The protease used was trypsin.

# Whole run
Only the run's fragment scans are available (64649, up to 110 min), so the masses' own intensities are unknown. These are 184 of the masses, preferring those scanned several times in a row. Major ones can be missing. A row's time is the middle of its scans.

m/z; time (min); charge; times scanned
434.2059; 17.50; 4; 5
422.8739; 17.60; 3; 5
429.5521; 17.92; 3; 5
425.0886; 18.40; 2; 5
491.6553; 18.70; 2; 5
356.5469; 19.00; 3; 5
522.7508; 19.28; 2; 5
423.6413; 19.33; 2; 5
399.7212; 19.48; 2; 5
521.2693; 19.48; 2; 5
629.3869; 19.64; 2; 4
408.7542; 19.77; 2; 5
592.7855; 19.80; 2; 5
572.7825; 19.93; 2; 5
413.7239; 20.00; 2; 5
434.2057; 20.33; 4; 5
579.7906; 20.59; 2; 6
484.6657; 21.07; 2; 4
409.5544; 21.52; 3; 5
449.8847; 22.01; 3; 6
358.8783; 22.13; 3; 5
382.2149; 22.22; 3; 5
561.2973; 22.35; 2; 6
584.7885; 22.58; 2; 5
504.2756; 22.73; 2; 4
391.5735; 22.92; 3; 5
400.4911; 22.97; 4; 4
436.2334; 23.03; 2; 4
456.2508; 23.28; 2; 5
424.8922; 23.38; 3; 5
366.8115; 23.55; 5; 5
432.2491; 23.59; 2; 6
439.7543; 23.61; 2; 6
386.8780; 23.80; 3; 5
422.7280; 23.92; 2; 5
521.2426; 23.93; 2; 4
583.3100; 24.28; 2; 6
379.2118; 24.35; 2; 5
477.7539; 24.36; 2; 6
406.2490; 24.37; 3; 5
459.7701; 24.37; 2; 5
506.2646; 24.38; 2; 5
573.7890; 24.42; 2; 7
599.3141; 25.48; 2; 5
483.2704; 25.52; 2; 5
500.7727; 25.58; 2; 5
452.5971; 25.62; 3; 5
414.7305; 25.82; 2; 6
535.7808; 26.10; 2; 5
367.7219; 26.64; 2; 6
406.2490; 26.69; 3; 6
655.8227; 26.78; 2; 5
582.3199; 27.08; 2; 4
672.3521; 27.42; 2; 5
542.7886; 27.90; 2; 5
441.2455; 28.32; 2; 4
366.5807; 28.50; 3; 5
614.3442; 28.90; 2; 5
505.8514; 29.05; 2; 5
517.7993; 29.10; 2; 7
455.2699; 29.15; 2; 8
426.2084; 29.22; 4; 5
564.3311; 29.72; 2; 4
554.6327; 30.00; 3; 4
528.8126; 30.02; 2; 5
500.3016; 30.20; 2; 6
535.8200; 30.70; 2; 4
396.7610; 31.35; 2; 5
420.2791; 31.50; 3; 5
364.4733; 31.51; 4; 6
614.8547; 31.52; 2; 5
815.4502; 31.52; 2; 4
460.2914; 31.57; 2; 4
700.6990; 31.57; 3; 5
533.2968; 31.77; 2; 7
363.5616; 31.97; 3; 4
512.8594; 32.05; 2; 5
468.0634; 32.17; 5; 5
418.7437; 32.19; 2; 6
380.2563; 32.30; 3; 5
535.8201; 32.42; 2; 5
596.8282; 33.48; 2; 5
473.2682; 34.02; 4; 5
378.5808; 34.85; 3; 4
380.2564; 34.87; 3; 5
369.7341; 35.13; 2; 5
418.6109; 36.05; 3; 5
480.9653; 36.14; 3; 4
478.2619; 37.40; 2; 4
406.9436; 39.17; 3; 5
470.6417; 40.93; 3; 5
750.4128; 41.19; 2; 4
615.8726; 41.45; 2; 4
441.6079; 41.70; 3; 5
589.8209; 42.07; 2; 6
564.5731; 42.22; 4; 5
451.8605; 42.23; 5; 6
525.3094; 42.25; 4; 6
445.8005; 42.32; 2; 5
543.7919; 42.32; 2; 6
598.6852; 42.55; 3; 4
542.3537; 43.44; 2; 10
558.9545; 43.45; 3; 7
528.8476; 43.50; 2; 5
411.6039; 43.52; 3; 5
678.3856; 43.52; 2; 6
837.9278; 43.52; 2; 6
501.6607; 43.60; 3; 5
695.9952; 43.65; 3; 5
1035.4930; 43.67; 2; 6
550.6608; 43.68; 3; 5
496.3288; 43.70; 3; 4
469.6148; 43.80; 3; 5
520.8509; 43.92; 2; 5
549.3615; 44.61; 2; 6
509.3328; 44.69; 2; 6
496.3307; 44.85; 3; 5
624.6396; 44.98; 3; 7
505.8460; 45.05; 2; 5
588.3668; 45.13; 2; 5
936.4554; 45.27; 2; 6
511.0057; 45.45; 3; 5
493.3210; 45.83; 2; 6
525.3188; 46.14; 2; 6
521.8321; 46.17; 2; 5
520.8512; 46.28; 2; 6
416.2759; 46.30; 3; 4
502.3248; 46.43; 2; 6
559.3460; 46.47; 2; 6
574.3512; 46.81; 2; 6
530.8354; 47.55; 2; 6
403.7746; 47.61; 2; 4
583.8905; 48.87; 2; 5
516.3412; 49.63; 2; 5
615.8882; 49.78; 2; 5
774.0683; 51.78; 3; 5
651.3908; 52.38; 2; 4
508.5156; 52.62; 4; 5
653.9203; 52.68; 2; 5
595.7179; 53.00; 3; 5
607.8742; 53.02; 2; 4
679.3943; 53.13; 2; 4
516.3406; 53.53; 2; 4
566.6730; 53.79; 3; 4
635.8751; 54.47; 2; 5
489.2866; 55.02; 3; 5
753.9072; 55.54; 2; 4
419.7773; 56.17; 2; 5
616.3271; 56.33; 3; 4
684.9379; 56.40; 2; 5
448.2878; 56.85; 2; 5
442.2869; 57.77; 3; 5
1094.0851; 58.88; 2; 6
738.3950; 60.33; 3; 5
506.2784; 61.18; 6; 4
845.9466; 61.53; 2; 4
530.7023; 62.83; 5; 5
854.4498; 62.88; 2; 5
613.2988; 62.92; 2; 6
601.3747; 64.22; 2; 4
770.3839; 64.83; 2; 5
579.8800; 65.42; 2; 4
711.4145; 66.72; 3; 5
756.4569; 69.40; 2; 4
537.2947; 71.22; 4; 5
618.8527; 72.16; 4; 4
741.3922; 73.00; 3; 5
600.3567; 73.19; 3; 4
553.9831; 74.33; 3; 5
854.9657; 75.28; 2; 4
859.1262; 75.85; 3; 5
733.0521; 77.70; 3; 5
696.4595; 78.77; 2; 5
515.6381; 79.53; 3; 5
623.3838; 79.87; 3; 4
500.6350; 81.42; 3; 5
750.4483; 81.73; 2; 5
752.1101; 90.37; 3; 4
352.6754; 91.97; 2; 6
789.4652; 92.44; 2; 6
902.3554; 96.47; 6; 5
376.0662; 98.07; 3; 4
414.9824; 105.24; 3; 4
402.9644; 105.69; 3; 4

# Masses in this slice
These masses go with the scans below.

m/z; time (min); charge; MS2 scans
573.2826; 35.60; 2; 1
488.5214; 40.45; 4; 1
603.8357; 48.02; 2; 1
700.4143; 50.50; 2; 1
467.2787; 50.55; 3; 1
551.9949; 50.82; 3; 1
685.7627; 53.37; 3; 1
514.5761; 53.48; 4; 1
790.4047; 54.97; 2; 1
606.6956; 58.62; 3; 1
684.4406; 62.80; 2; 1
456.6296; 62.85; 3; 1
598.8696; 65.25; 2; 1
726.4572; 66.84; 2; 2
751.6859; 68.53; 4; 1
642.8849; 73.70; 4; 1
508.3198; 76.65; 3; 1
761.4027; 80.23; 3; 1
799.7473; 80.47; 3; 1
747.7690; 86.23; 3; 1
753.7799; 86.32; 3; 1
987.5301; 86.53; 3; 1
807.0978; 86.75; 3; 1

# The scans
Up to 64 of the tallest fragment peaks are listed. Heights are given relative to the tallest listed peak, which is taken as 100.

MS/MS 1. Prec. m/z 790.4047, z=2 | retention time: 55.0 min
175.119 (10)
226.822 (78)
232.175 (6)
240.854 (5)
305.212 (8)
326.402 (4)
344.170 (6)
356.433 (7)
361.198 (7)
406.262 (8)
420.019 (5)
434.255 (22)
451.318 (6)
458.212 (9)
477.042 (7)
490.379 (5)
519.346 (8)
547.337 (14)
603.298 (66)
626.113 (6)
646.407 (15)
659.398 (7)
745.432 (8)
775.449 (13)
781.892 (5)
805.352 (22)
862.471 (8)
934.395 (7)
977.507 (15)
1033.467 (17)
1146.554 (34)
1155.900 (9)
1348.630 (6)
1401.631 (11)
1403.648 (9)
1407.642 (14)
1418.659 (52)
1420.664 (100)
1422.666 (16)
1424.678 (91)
Likeliest peptide: [+304.2071]-ELVESDQNWR
Estimated confidence: high
Fragment matches: {"175.119": "y1", "305.212": "intact tag", "344.170": "y2-NH3", "361.198": "y2", "406.262": "a1", "434.255": "b1", "458.212": "y3-NH3", "519.346": "a2", "547.337": "b2", "603.298": "y4", "646.407": "b3", "775.449": "b4", "781.892": "parent-NH3++", "805.352": "y6", "934.395": "y7", "977.507": "b6", "1033.467": "y8", "1146.554": "y9"}

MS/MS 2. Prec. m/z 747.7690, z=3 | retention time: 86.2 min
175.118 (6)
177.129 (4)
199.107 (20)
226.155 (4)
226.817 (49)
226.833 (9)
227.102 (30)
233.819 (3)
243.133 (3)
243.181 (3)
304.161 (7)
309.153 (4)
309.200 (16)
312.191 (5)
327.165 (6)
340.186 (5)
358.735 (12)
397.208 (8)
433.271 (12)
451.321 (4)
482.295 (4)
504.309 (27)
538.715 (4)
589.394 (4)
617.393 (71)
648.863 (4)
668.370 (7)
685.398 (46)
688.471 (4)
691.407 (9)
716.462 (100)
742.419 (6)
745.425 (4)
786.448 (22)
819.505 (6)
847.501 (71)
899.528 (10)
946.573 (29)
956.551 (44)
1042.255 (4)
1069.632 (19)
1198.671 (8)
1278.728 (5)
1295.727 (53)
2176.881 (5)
Likeliest peptide: [+304.2071]-QALVMVPEIGLTPQTIAR
Estimated confidence: high
Fragment matches: {"175.118": "y1", "199.107": "TP internal", "227.102": "PE internal", "243.133": "EI internal", "309.153": "TPQ-H2O internal", "312.191": "LTP internal", "327.165": "TPQ internal", "340.186": "PEI internal", "397.208": "PEIG internal", "433.271": "b1", "504.309": "b2", "589.394": "a3", "617.393": "b3", "668.370": "y6-NH3", "685.398": "y6", "688.471": "a4", "716.462": "b4", "786.448": "y7", "819.505": "a5", "847.501": "b5", "899.528": "y8", "946.573": "b6", "956.551": "y9", "1069.632": "y10", "1198.671": "y11", "1295.727": "y12"}

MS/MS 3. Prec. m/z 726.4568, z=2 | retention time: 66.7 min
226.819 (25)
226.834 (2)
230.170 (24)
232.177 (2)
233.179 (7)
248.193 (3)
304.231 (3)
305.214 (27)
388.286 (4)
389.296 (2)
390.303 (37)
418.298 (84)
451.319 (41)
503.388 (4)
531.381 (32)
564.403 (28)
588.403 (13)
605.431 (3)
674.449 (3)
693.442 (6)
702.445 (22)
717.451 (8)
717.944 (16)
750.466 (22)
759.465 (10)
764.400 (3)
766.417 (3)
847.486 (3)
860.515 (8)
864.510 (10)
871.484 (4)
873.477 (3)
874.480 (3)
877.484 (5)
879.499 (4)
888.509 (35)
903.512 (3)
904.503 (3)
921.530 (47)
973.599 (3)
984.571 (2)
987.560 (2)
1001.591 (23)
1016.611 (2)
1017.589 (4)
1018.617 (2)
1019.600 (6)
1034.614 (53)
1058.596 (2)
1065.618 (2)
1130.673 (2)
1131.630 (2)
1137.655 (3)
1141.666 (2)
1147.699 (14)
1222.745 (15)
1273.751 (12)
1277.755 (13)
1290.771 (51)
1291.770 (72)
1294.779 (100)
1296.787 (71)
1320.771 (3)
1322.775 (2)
Likeliest peptide: [+304.2071]-ILGNGELK[+304.2071]
Estimated confidence: high
Fragment matches: {"305.214": "intact tag", "390.303": "a1", "418.298": "b1", "451.319": "y1", "503.388": "a2", "531.381": "b2", "564.403": "y2", "588.403": "b3", "674.449": "a4", "693.442": "y3", "702.445": "b4", "717.451": "parent-H2O++", "717.944": "parent-NH3++", "750.466": "y4", "759.465": "b5", "847.486": "y5-NH3", "860.515": "a6", "864.510": "y5", "871.484": "b6-NH3", "888.509": "b6", "903.512": "y6-H2O", "904.503": "y6-NH3", "921.530": "y6", "973.599": "a7", "984.571": "b7-NH3", "1001.591": "b7", "1016.611": "y7-H2O", "1017.589": "y7-NH3", "1034.614": "y7"}

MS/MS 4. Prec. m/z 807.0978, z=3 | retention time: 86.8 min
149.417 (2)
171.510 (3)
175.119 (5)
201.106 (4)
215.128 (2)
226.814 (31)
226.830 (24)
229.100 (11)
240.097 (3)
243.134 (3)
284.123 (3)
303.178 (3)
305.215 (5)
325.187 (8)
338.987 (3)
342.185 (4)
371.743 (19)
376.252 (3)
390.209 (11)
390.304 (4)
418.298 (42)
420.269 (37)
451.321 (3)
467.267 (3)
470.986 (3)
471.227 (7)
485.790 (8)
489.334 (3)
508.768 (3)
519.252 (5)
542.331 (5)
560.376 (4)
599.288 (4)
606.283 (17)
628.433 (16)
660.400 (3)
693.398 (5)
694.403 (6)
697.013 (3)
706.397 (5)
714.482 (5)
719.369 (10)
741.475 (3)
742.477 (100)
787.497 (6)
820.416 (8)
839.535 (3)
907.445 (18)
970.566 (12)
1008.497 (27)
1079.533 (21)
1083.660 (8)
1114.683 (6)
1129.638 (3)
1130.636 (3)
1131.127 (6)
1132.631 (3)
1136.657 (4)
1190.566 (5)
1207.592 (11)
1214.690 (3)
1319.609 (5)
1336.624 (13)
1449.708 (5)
Likeliest peptide: [+304.2071]-LPLNPMIEQATSTLSESQR
Estimated confidence: high
Fragment matches: {"175.119": "y1", "201.106": "PM-CO internal", "229.100": "PM internal", "243.134": "IE internal", "303.178": "y2", "305.215": "intact tag", "325.187": "PLN internal", "342.185": "PMI internal", "390.209": "y3", "390.304": "a1", "418.298": "b1", "471.227": "PMIE internal", "519.252": "y4", "599.288": "PMIEQ internal", "606.283": "y5", "628.433": "b3", "714.482": "a4", "719.369": "y6", "742.477": "b4", "820.416": "y7", "839.535": "b5", "907.445": "y8", "970.566": "b6", "1008.497": "y9", "1079.533": "y10", "1083.660": "b7", "1190.566": "y11-NH3", "1207.592": "y11", "1319.609": "y12-NH3", "1336.624": "y12", "1449.708": "y13"}

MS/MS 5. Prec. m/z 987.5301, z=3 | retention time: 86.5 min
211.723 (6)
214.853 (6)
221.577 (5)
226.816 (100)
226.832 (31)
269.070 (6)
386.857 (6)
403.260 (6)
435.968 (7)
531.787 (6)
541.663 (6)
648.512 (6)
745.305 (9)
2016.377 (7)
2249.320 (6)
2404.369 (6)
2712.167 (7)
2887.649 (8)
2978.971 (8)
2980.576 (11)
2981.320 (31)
Likeliest peptide: unknown

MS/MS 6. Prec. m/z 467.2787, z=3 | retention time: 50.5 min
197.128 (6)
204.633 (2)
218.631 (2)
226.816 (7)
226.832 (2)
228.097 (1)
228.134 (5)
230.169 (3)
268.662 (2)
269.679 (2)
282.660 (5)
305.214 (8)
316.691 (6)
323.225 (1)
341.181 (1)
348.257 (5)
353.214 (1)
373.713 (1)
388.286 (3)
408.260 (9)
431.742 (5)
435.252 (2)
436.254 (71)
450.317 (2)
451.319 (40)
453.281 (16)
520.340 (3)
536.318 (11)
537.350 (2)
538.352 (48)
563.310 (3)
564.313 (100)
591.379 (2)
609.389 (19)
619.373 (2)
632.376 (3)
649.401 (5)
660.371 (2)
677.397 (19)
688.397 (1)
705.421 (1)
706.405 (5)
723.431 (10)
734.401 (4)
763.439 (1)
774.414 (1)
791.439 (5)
Likeliest peptide: [+304.2071]-MQINASK[+304.2071]
Estimated confidence: high
Fragment matches: {"228.134": "IN internal", "269.679": "y2++", "305.214": "intact tag", "353.214": "y4-H2O++", "408.260": "a1", "436.254": "b1", "451.319": "y1", "520.340": "y2-H2O", "536.318": "a2", "538.352": "y2", "564.313": "b2", "591.379": "y3-H2O", "609.389": "y3", "649.401": "a3", "660.371": "b3-NH3", "677.397": "b3", "705.421": "y4-H2O", "706.405": "y4-NH3", "723.431": "y4", "763.439": "a4", "774.414": "b4-NH3", "791.439": "b4"}

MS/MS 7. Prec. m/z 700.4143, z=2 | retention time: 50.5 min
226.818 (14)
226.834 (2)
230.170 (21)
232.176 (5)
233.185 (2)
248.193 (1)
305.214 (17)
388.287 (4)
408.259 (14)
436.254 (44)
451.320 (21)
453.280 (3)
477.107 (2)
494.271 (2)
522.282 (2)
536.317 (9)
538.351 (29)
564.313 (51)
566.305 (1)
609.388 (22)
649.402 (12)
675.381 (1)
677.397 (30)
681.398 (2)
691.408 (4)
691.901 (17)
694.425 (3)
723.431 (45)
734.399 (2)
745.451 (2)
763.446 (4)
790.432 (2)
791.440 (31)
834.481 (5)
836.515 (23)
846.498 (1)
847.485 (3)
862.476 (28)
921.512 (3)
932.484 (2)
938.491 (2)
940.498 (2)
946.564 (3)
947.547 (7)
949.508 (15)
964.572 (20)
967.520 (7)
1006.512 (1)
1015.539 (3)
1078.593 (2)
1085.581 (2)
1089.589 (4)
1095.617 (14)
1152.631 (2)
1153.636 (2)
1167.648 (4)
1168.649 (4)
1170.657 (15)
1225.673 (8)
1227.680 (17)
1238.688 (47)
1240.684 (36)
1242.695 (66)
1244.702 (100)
The same neutral mass as scan 6, at another charge and at about the same time. The peaks in common include that scan's b1, b2, b3, b4, y1, y2, y3 and y4.
Likeliest peptide: [+304.2071]-MQINASK[+304.2071]
Estimated confidence: high
Fragment matches: {"305.214": "intact tag", "408.259": "a1", "436.254": "b1", "451.320": "y1", "536.317": "a2", "538.351": "y2", "564.313": "b2", "609.388": "y3", "649.402": "a3", "677.397": "b3", "691.408": "parent-H2O++", "691.901": "parent-NH3++", "723.431": "y4", "763.446": "a4", "791.440": "b4", "834.481": "a5", "836.515": "y5", "862.476": "b5", "921.512": "a6", "932.484": "b6-NH3", "946.564": "y6-H2O", "947.547": "y6-NH3", "949.508": "b6", "964.572": "y6"}

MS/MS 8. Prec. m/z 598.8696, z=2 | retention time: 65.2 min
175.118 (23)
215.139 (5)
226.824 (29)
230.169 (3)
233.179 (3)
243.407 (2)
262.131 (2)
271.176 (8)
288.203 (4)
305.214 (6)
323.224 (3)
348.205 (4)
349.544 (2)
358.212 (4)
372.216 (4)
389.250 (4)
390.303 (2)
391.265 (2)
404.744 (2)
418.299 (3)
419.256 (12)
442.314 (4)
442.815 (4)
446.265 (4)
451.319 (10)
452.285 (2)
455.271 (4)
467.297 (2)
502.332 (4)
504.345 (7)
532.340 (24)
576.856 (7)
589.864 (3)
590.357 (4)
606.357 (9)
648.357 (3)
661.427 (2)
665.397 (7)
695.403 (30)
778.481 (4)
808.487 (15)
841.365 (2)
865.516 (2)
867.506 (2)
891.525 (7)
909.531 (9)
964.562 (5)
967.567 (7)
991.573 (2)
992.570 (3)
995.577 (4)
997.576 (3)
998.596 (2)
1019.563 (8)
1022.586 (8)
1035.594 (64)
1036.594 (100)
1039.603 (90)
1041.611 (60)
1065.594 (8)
Likeliest peptide: [+304.2071]-NIYITIR
Estimated confidence: high
Fragment matches: {"175.118": "y1", "271.176": "y2-NH3", "288.203": "y2", "305.214": "intact tag", "389.250": "y3", "391.265": "a1", "419.256": "b1", "502.332": "y4", "504.345": "a2", "532.340": "b2", "589.864": "parent-H2O++", "590.357": "parent-NH3++", "665.397": "y5", "695.403": "b3", "778.481": "y6", "808.487": "b4", "891.525": "b5-H2O", "909.531": "b5"}

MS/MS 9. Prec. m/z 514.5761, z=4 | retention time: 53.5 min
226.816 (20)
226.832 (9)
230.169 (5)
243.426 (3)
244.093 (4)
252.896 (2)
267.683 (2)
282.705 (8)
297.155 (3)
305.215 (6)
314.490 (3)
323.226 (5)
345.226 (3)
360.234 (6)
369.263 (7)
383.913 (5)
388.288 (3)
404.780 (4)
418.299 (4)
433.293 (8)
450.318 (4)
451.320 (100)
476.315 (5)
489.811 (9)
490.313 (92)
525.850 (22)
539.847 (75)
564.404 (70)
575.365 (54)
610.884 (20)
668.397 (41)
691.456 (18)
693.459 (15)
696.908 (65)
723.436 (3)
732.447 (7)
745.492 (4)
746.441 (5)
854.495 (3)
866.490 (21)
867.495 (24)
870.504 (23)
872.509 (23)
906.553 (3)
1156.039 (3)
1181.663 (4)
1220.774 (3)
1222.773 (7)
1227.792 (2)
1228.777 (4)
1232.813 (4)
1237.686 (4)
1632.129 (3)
Likeliest peptide: [+304.2071]-K[+304.2071]AGNVAADGVIK[+304.2071]
Estimated confidence: high
Fragment matches: {"244.093": "ADG internal", "282.705": "y2++", "305.215": "intact tag", "369.263": "b1++", "404.780": "b2++", "433.293": "b3++", "451.320": "y1", "490.313": "b4++", "539.847": "b5++", "564.404": "y2", "575.365": "b6++", "610.884": "b7++", "668.397": "b8++", "696.908": "b9++", "746.441": "b10++", "906.553": "y6"}

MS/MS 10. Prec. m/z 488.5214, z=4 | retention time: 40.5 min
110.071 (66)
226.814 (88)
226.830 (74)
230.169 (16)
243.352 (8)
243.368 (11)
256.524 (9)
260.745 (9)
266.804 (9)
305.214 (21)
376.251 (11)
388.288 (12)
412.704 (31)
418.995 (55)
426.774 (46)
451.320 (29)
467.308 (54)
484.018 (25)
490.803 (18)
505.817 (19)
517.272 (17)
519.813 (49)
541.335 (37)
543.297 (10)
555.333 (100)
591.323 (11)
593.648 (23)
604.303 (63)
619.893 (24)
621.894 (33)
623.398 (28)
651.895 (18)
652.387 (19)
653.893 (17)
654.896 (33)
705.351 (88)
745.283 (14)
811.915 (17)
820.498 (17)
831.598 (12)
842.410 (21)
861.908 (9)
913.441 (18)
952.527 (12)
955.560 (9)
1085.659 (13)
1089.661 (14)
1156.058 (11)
Likeliest peptide: [+304.2071]-DK[+304.2071]WAHTSVQDR
Estimated confidence: high
Fragment matches: {"110.071": "imm. H", "305.214": "intact tag", "412.704": "y7-H2O++", "426.774": "b2++", "484.018": "parent-H2O++++", "517.272": "y4", "519.813": "b3++", "555.333": "b4++", "604.303": "y5", "705.351": "y6", "842.410": "y7", "913.441": "y8"}

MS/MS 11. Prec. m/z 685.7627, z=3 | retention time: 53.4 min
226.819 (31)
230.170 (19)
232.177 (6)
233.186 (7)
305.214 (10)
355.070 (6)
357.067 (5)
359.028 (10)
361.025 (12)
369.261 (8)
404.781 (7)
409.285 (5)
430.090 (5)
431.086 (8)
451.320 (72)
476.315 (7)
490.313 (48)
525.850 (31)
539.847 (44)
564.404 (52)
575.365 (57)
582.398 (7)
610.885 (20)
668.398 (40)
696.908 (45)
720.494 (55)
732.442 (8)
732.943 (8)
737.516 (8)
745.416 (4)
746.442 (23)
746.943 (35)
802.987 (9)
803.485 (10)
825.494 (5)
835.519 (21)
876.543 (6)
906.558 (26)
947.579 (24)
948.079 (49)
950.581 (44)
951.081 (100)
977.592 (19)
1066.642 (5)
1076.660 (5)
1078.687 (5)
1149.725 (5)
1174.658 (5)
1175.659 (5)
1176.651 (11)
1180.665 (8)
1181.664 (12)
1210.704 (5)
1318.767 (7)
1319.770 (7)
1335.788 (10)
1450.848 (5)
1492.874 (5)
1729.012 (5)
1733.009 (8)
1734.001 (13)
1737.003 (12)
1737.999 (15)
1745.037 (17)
The same neutral mass as scan 9, at another charge and at about the same time. Recurring here: that scan's b6++, b7++, b8++, b9++, b10++, y1, y2 and y6.
Likeliest peptide: [+304.2071]-K[+304.2071]AGNVAADGVIK[+304.2071]
Estimated confidence: high
Fragment matches: {"305.214": "intact tag", "369.261": "b1++", "404.781": "b2++", "451.320": "y1", "490.313": "b4++", "539.847": "b5++", "564.404": "y2", "575.365": "b6++", "610.885": "b7++", "668.398": "b8++", "696.908": "b9++", "720.494": "y4", "737.516": "b1", "746.442": "b10++", "746.943": "b10++ 13C", "802.987": "b11++", "803.485": "b11++ 13C", "835.519": "y5", "906.558": "y6", "977.592": "y7", "1076.660": "y8", "1078.687": "b5", "1149.725": "b6", "1318.767": "y11", "1319.770": "y11 13C", "1335.788": "b8"}

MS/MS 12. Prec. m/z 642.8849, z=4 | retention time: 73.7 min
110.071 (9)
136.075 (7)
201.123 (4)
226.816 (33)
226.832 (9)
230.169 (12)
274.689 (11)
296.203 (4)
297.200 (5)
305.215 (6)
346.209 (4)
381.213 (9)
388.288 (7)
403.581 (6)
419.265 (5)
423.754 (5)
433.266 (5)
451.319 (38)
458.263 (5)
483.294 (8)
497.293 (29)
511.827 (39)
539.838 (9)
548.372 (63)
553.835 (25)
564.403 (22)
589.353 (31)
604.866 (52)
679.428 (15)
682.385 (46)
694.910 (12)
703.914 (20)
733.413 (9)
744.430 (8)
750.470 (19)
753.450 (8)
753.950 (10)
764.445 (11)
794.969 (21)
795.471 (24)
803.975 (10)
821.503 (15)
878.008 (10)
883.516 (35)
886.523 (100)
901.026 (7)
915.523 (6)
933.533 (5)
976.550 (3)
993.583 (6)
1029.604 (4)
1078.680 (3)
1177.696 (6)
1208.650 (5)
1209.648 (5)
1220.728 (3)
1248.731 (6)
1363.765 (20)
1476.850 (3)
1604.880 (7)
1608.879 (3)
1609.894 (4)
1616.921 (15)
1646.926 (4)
Likeliest peptide: [+304.2071]-VK[+304.2071]ADWPTVTVVSEPK[+304.2071]
Estimated confidence: high
Fragment matches: {"274.689": "y2++", "305.215": "intact tag", "451.319": "y1", "511.827": "b4++", "548.372": "y2", "604.866": "b5++", "694.910": "b7-H2O++", "703.914": "b7++", "753.450": "b8++", "753.950": "b8++ 13C", "764.445": "y4", "794.969": "b9-H2O++", "795.471": "b9-H2O++ 13C", "803.975": "b9++"}
Probably mixed in: [+304.2071]-RLYQQLAADLK[+304.2071]/3 at m/z 643.06, with y2 564.403, y3 679.428, y4 750.470, y5 821.503, b5 993.583, b7 1177.696, b8 1248.731, b9 1363.765, b10 1476.850

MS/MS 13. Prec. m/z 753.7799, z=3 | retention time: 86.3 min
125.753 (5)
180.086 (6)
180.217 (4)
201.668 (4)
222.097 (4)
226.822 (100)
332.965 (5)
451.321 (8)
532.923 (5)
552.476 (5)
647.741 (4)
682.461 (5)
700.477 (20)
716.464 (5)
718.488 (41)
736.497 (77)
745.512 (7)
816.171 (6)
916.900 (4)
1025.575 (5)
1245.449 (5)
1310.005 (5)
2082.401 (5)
Likeliest peptide: none found

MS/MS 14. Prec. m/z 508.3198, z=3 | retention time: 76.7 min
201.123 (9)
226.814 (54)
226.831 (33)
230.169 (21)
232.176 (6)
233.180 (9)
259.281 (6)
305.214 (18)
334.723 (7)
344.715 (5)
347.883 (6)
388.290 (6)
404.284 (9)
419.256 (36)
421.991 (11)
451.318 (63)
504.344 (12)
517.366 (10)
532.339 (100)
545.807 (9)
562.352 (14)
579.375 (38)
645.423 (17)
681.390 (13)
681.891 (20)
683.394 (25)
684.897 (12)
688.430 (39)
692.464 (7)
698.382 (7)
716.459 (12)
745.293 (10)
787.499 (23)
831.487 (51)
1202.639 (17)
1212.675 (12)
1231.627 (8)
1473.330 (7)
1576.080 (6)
Likeliest peptide: [+304.2071]-NILADLQK[+304.2071]
Estimated confidence: high
Fragment matches: {"305.214": "intact tag", "419.256": "b1", "451.318": "y1", "504.344": "a2", "532.339": "b2", "562.352": "y2-NH3", "579.375": "y2", "645.423": "b3", "692.464": "y3", "716.459": "b4", "831.487": "b5"}

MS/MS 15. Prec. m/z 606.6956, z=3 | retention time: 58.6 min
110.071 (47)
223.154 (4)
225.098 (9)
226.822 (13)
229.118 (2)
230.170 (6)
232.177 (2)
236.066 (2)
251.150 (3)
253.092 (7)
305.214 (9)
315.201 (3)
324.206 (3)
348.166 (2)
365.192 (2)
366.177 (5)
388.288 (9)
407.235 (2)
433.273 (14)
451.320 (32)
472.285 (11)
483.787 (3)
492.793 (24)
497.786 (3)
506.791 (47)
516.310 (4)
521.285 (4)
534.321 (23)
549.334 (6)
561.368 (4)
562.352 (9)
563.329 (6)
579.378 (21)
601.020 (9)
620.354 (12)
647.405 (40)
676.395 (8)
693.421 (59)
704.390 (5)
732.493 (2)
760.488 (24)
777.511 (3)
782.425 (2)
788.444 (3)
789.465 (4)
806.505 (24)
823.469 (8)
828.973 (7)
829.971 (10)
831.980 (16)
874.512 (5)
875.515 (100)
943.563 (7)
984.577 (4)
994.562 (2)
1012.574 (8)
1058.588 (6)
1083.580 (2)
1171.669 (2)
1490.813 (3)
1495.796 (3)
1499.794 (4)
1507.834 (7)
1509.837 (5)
Likeliest peptide: [+304.2071]-QTLIDHLNQK[+304.2071]
Estimated confidence: high
Fragment matches: {"110.071": "imm. H", "223.154": "HL-CO internal", "225.098": "DH-CO internal", "229.118": "ID internal", "251.150": "HL internal", "253.092": "DH internal", "305.214": "intact tag", "365.192": "HLN internal", "366.177": "IDH internal", "433.273": "b1", "451.320": "y1", "472.285": "y5++", "497.786": "b6-H2O++", "506.791": "b6++", "516.310": "b2-H2O", "521.285": "y6-NH3++", "534.321": "b2", "561.368": "y2-H2O", "562.352": "y2-NH3", "563.329": "b7++", "579.378": "y2", "601.020": "parent-NH3+++", "620.354": "b8++", "647.405": "b3", "676.395": "y3-NH3", "693.421": "y3", "732.493": "a4", "760.488": "b4", "806.505": "y4", "875.515": "b5", "943.563": "y5", "984.577": "a6", "994.562": "b6-H2O", "1012.574": "b6", "1058.588": "y6", "1171.669": "y7"}

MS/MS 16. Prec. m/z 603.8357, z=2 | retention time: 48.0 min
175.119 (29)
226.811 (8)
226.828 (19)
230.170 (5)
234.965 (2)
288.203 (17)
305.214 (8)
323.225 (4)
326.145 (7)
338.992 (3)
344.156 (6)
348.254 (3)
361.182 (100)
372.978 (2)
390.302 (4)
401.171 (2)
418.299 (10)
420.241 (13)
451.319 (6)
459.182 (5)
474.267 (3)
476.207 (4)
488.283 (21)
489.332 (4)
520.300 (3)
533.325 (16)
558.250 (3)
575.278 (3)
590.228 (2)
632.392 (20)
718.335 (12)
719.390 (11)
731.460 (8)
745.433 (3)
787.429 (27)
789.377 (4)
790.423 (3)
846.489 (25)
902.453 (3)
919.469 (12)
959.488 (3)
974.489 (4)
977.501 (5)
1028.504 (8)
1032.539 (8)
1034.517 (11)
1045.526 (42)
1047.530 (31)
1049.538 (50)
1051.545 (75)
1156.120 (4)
Likeliest peptide: [+304.2071]-DLVVDGER
Estimated confidence: high
Fragment matches: {"175.119": "y1", "305.214": "intact tag", "344.156": "y3-NH3", "361.182": "y3", "420.241": "b1", "459.182": "y4-NH3", "476.207": "y4", "533.325": "b2", "558.250": "y5-NH3", "575.278": "y5", "632.392": "b3", "731.460": "b4", "787.429": "y7", "846.489": "b5"}

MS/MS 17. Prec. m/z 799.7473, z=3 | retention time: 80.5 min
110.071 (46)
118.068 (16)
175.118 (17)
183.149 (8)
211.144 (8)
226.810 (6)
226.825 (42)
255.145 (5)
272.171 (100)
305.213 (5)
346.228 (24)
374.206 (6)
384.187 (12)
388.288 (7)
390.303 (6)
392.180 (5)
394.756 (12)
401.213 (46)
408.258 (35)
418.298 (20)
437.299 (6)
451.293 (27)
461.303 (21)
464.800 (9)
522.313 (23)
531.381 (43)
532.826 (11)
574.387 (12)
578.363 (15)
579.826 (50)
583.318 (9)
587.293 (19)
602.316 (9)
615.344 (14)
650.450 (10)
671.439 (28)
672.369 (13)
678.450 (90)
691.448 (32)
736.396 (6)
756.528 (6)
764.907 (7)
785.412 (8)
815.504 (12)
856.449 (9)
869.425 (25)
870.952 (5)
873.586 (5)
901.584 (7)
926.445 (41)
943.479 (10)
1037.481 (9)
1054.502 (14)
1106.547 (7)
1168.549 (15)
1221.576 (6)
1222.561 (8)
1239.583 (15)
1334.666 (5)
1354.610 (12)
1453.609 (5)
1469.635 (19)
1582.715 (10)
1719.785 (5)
Likeliest peptide: [+304.2071]-LLFHLDDANQGPNAWPER
Estimated confidence: high
Fragment matches: {"110.071": "imm. H", "175.118": "y1", "305.213": "intact tag", "384.187": "y3-NH3", "390.303": "a1", "401.213": "y3", "408.258": "b4++", "418.298": "b1", "464.800": "b5++", "522.313": "b6++", "531.381": "b2", "579.826": "b7++", "587.293": "y4", "615.344": "b8++", "650.450": "a3", "672.369": "b9++", "678.450": "b3", "736.396": "b10++", "764.907": "b11++", "815.504": "b4", "869.425": "y7", "926.445": "y8", "1037.481": "y9-NH3", "1054.502": "y9", "1168.549": "y10", "1221.576": "y11-H2O", "1222.561": "y11-NH3", "1239.583": "y11", "1354.610": "y12", "1469.635": "y13", "1582.715": "y14", "1719.785": "y15"}

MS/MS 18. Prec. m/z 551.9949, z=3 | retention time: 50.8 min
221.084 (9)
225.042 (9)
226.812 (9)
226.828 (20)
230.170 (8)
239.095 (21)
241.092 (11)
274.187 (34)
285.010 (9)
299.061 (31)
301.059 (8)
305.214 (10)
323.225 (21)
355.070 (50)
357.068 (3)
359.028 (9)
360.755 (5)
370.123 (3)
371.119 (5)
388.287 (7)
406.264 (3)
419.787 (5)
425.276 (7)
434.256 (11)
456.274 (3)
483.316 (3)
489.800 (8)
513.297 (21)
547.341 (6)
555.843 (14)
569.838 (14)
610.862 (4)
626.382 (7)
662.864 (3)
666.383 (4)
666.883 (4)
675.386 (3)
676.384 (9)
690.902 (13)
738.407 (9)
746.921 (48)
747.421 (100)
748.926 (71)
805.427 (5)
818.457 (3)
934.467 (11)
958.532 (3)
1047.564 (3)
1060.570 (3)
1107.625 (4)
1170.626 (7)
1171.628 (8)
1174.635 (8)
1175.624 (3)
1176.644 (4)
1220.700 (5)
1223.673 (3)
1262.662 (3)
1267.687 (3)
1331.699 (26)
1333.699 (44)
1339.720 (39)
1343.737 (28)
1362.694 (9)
Likeliest peptide: [+304.2071]-EIEEEIK[+304.2071]R
Estimated confidence: fairly high
Fragment matches: {"305.214": "intact tag", "360.755": "y3++", "406.264": "a1", "425.276": "y4++", "434.256": "b1", "489.800": "y5++", "547.341": "b2", "610.862": "y7++", "676.384": "b3", "805.427": "b4", "934.467": "b5", "1047.564": "b6", "1107.625": "y6"}

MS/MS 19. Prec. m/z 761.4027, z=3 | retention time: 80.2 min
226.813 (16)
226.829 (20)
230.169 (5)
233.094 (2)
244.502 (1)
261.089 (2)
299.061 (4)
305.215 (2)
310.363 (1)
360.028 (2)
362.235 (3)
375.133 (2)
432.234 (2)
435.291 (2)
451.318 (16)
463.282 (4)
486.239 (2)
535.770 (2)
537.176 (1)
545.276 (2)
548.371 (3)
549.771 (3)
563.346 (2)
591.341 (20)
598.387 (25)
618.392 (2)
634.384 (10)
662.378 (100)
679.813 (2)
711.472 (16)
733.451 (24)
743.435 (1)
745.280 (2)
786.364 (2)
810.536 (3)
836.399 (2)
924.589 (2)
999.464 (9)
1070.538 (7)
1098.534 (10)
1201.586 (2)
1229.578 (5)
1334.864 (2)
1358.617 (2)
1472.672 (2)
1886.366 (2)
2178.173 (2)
Likeliest peptide: FQRPYGSYVMENVLFK[+304.2071]
Estimated confidence: high
Fragment matches: {"305.215": "intact tag", "375.133": "MEN internal", "432.234": "b3", "451.318": "y1", "549.771": "b9++", "598.387": "y2", "679.813": "b11++", "711.472": "y3", "786.364": "b13++", "810.536": "y4", "836.399": "b7", "924.589": "y5", "999.464": "b8", "1070.538": "a9", "1098.534": "b9", "1201.586": "a10", "1229.578": "b10", "1358.617": "b11", "1472.672": "b12"}

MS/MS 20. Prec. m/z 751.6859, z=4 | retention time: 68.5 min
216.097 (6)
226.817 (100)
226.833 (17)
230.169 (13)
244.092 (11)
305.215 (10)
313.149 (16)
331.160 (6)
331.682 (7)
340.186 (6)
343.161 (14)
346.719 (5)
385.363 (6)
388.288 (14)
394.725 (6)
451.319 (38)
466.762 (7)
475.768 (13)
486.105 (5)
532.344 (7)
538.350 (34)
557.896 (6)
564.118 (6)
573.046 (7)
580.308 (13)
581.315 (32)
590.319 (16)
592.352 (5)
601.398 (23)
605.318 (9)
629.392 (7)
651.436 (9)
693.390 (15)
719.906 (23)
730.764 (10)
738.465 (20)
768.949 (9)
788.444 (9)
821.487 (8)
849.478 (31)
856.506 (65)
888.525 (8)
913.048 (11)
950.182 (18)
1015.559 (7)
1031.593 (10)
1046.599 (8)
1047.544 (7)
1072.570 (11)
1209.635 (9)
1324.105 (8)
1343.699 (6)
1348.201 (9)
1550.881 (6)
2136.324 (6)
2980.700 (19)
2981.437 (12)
Likeliest peptide: [+304.2071]-GM[+15.9949]ALGVTQTLPEK[+304.2071]ESVSLSK[+304.2071]
Estimated confidence: fairly high
Fragment matches: {"305.215": "intact tag", "313.149": "TQT-H2O internal", "331.160": "TQT internal", "340.186": "LPE internal", "451.319": "y1", "538.350": "y2", "580.308": "b3", "629.392": "b4-CH4SO", "651.436": "y3", "693.390": "b4", "738.465": "y4", "788.444": "PEK[+304.2071]E internal", "821.487": "a6", "849.478": "b6", "856.506": "y10++", "913.048": "y11++"}

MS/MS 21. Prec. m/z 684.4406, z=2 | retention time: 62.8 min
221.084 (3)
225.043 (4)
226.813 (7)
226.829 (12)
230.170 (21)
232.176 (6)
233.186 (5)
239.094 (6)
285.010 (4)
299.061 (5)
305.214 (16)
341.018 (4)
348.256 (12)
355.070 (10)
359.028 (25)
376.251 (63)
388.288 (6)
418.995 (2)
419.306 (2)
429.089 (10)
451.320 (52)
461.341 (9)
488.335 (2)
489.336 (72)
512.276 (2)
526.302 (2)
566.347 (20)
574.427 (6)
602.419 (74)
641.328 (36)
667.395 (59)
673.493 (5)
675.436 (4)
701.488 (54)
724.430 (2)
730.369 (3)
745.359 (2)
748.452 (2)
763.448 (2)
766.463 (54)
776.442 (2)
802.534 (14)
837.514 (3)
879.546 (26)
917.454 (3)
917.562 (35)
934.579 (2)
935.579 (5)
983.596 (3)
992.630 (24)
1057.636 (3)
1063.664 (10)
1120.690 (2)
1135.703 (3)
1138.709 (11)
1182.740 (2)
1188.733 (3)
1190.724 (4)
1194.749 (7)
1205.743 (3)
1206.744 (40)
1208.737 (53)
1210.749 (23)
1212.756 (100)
Likeliest peptide: [+304.2071]-ALIVTDK[+304.2071]
Estimated confidence: high
Fragment matches: {"305.214": "intact tag", "348.256": "a1", "376.251": "b1", "451.320": "y1", "461.341": "a2", "489.336": "b2", "566.347": "y2", "574.427": "a3", "602.419": "b3", "667.395": "y3", "673.493": "a4", "675.436": "parent-H2O++", "701.488": "b4", "748.452": "y4-H2O", "766.463": "y4", "802.534": "b5", "879.546": "y5", "917.562": "b6", "992.630": "y6"}

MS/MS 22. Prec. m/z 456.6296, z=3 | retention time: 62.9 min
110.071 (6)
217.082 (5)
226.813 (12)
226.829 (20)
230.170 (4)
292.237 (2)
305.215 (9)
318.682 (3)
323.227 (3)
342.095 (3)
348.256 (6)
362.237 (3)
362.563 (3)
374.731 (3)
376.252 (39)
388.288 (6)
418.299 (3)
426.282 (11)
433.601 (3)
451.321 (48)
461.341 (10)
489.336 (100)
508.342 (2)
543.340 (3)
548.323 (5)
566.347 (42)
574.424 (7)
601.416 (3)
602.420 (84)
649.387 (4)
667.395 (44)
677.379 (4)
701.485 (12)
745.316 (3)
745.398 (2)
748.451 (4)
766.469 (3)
The same neutral mass as scan 21, at another charge and at about the same time. Recurring here: scan 21's b1, b2, b3, b4, y1, y2, y3 and y4.
Likeliest peptide: [+304.2071]-ALIVTDK[+304.2071]
Estimated confidence: high
Fragment matches: {"217.082": "TD internal", "305.215": "intact tag", "348.256": "a1", "374.731": "y4-H2O++", "376.252": "b1", "451.321": "y1", "461.341": "a2", "489.336": "b2", "566.347": "y2", "574.424": "a3", "602.420": "b3", "649.387": "y3-H2O", "667.395": "y3", "701.485": "b4", "748.451": "y4-H2O", "766.469": "y4"}

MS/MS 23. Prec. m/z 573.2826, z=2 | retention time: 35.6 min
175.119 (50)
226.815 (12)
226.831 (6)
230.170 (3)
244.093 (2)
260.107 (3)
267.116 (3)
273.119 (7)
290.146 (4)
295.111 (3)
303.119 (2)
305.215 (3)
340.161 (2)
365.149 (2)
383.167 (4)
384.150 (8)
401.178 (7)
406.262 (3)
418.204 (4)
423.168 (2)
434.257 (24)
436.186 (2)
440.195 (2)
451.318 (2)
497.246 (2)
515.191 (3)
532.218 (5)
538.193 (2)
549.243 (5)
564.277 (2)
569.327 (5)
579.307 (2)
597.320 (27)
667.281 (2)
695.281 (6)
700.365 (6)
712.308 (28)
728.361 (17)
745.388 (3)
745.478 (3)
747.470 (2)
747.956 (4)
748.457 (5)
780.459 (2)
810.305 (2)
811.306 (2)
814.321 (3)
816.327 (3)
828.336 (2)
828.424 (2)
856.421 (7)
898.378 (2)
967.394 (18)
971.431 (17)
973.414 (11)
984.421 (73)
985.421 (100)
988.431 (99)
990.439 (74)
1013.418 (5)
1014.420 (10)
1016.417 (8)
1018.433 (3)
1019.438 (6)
Likeliest peptide: [+304.2071]-EFM[+15.9949]AGDR
Estimated confidence: fairly high
Fragment matches: {"175.119": "y1", "244.093": "AGD internal", "273.119": "y2-NH3", "290.146": "y2", "305.215": "intact tag", "401.178": "y4-NH3", "406.262": "a1", "418.204": "y4", "423.168": "FM[+15.9949]AG internal", "434.257": "b1", "564.277": "parent-H2O++", "695.281": "y6-NH3", "700.365": "a3", "712.308": "y6", "728.361": "b3", "828.424": "a5", "856.421": "b5"}

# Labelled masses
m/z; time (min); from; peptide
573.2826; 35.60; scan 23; [+304.2071]-EFM[+15.9949]AGDR
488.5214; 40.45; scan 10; [+304.2071]-DK[+304.2071]WAHTSVQDR
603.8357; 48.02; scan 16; [+304.2071]-DLVVDGER
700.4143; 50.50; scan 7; [+304.2071]-MQINASK[+304.2071]
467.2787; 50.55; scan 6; [+304.2071]-MQINASK[+304.2071]
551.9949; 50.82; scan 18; [+304.2071]-EIEEEIK[+304.2071]R
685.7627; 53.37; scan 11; [+304.2071]-K[+304.2071]AGNVAADGVIK[+304.2071]
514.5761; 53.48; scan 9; [+304.2071]-K[+304.2071]AGNVAADGVIK[+304.2071]
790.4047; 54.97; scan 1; [+304.2071]-ELVESDQNWR
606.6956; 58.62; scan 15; [+304.2071]-QTLIDHLNQK[+304.2071]
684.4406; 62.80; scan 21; [+304.2071]-ALIVTDK[+304.2071]
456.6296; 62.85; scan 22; [+304.2071]-ALIVTDK[+304.2071]
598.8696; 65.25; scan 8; [+304.2071]-NIYITIR
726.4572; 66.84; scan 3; [+304.2071]-ILGNGELK[+304.2071]
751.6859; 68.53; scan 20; [+304.2071]-GM[+15.9949]ALGVTQTLPEK[+304.2071]ESVSLSK[+304.2071]
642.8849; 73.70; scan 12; [+304.2071]-VK[+304.2071]ADWPTVTVVSEPK[+304.2071]
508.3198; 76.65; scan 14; [+304.2071]-NILADLQK[+304.2071]
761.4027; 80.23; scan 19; FQRPYGSYVMENVLFK[+304.2071]
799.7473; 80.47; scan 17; [+304.2071]-LLFHLDDANQGPNAWPER
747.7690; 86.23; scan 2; [+304.2071]-QALVMVPEIGLTPQTIAR
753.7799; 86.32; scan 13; not assigned
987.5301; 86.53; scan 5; not assigned
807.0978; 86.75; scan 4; [+304.2071]-LPLNPMIEQATSTLSESQR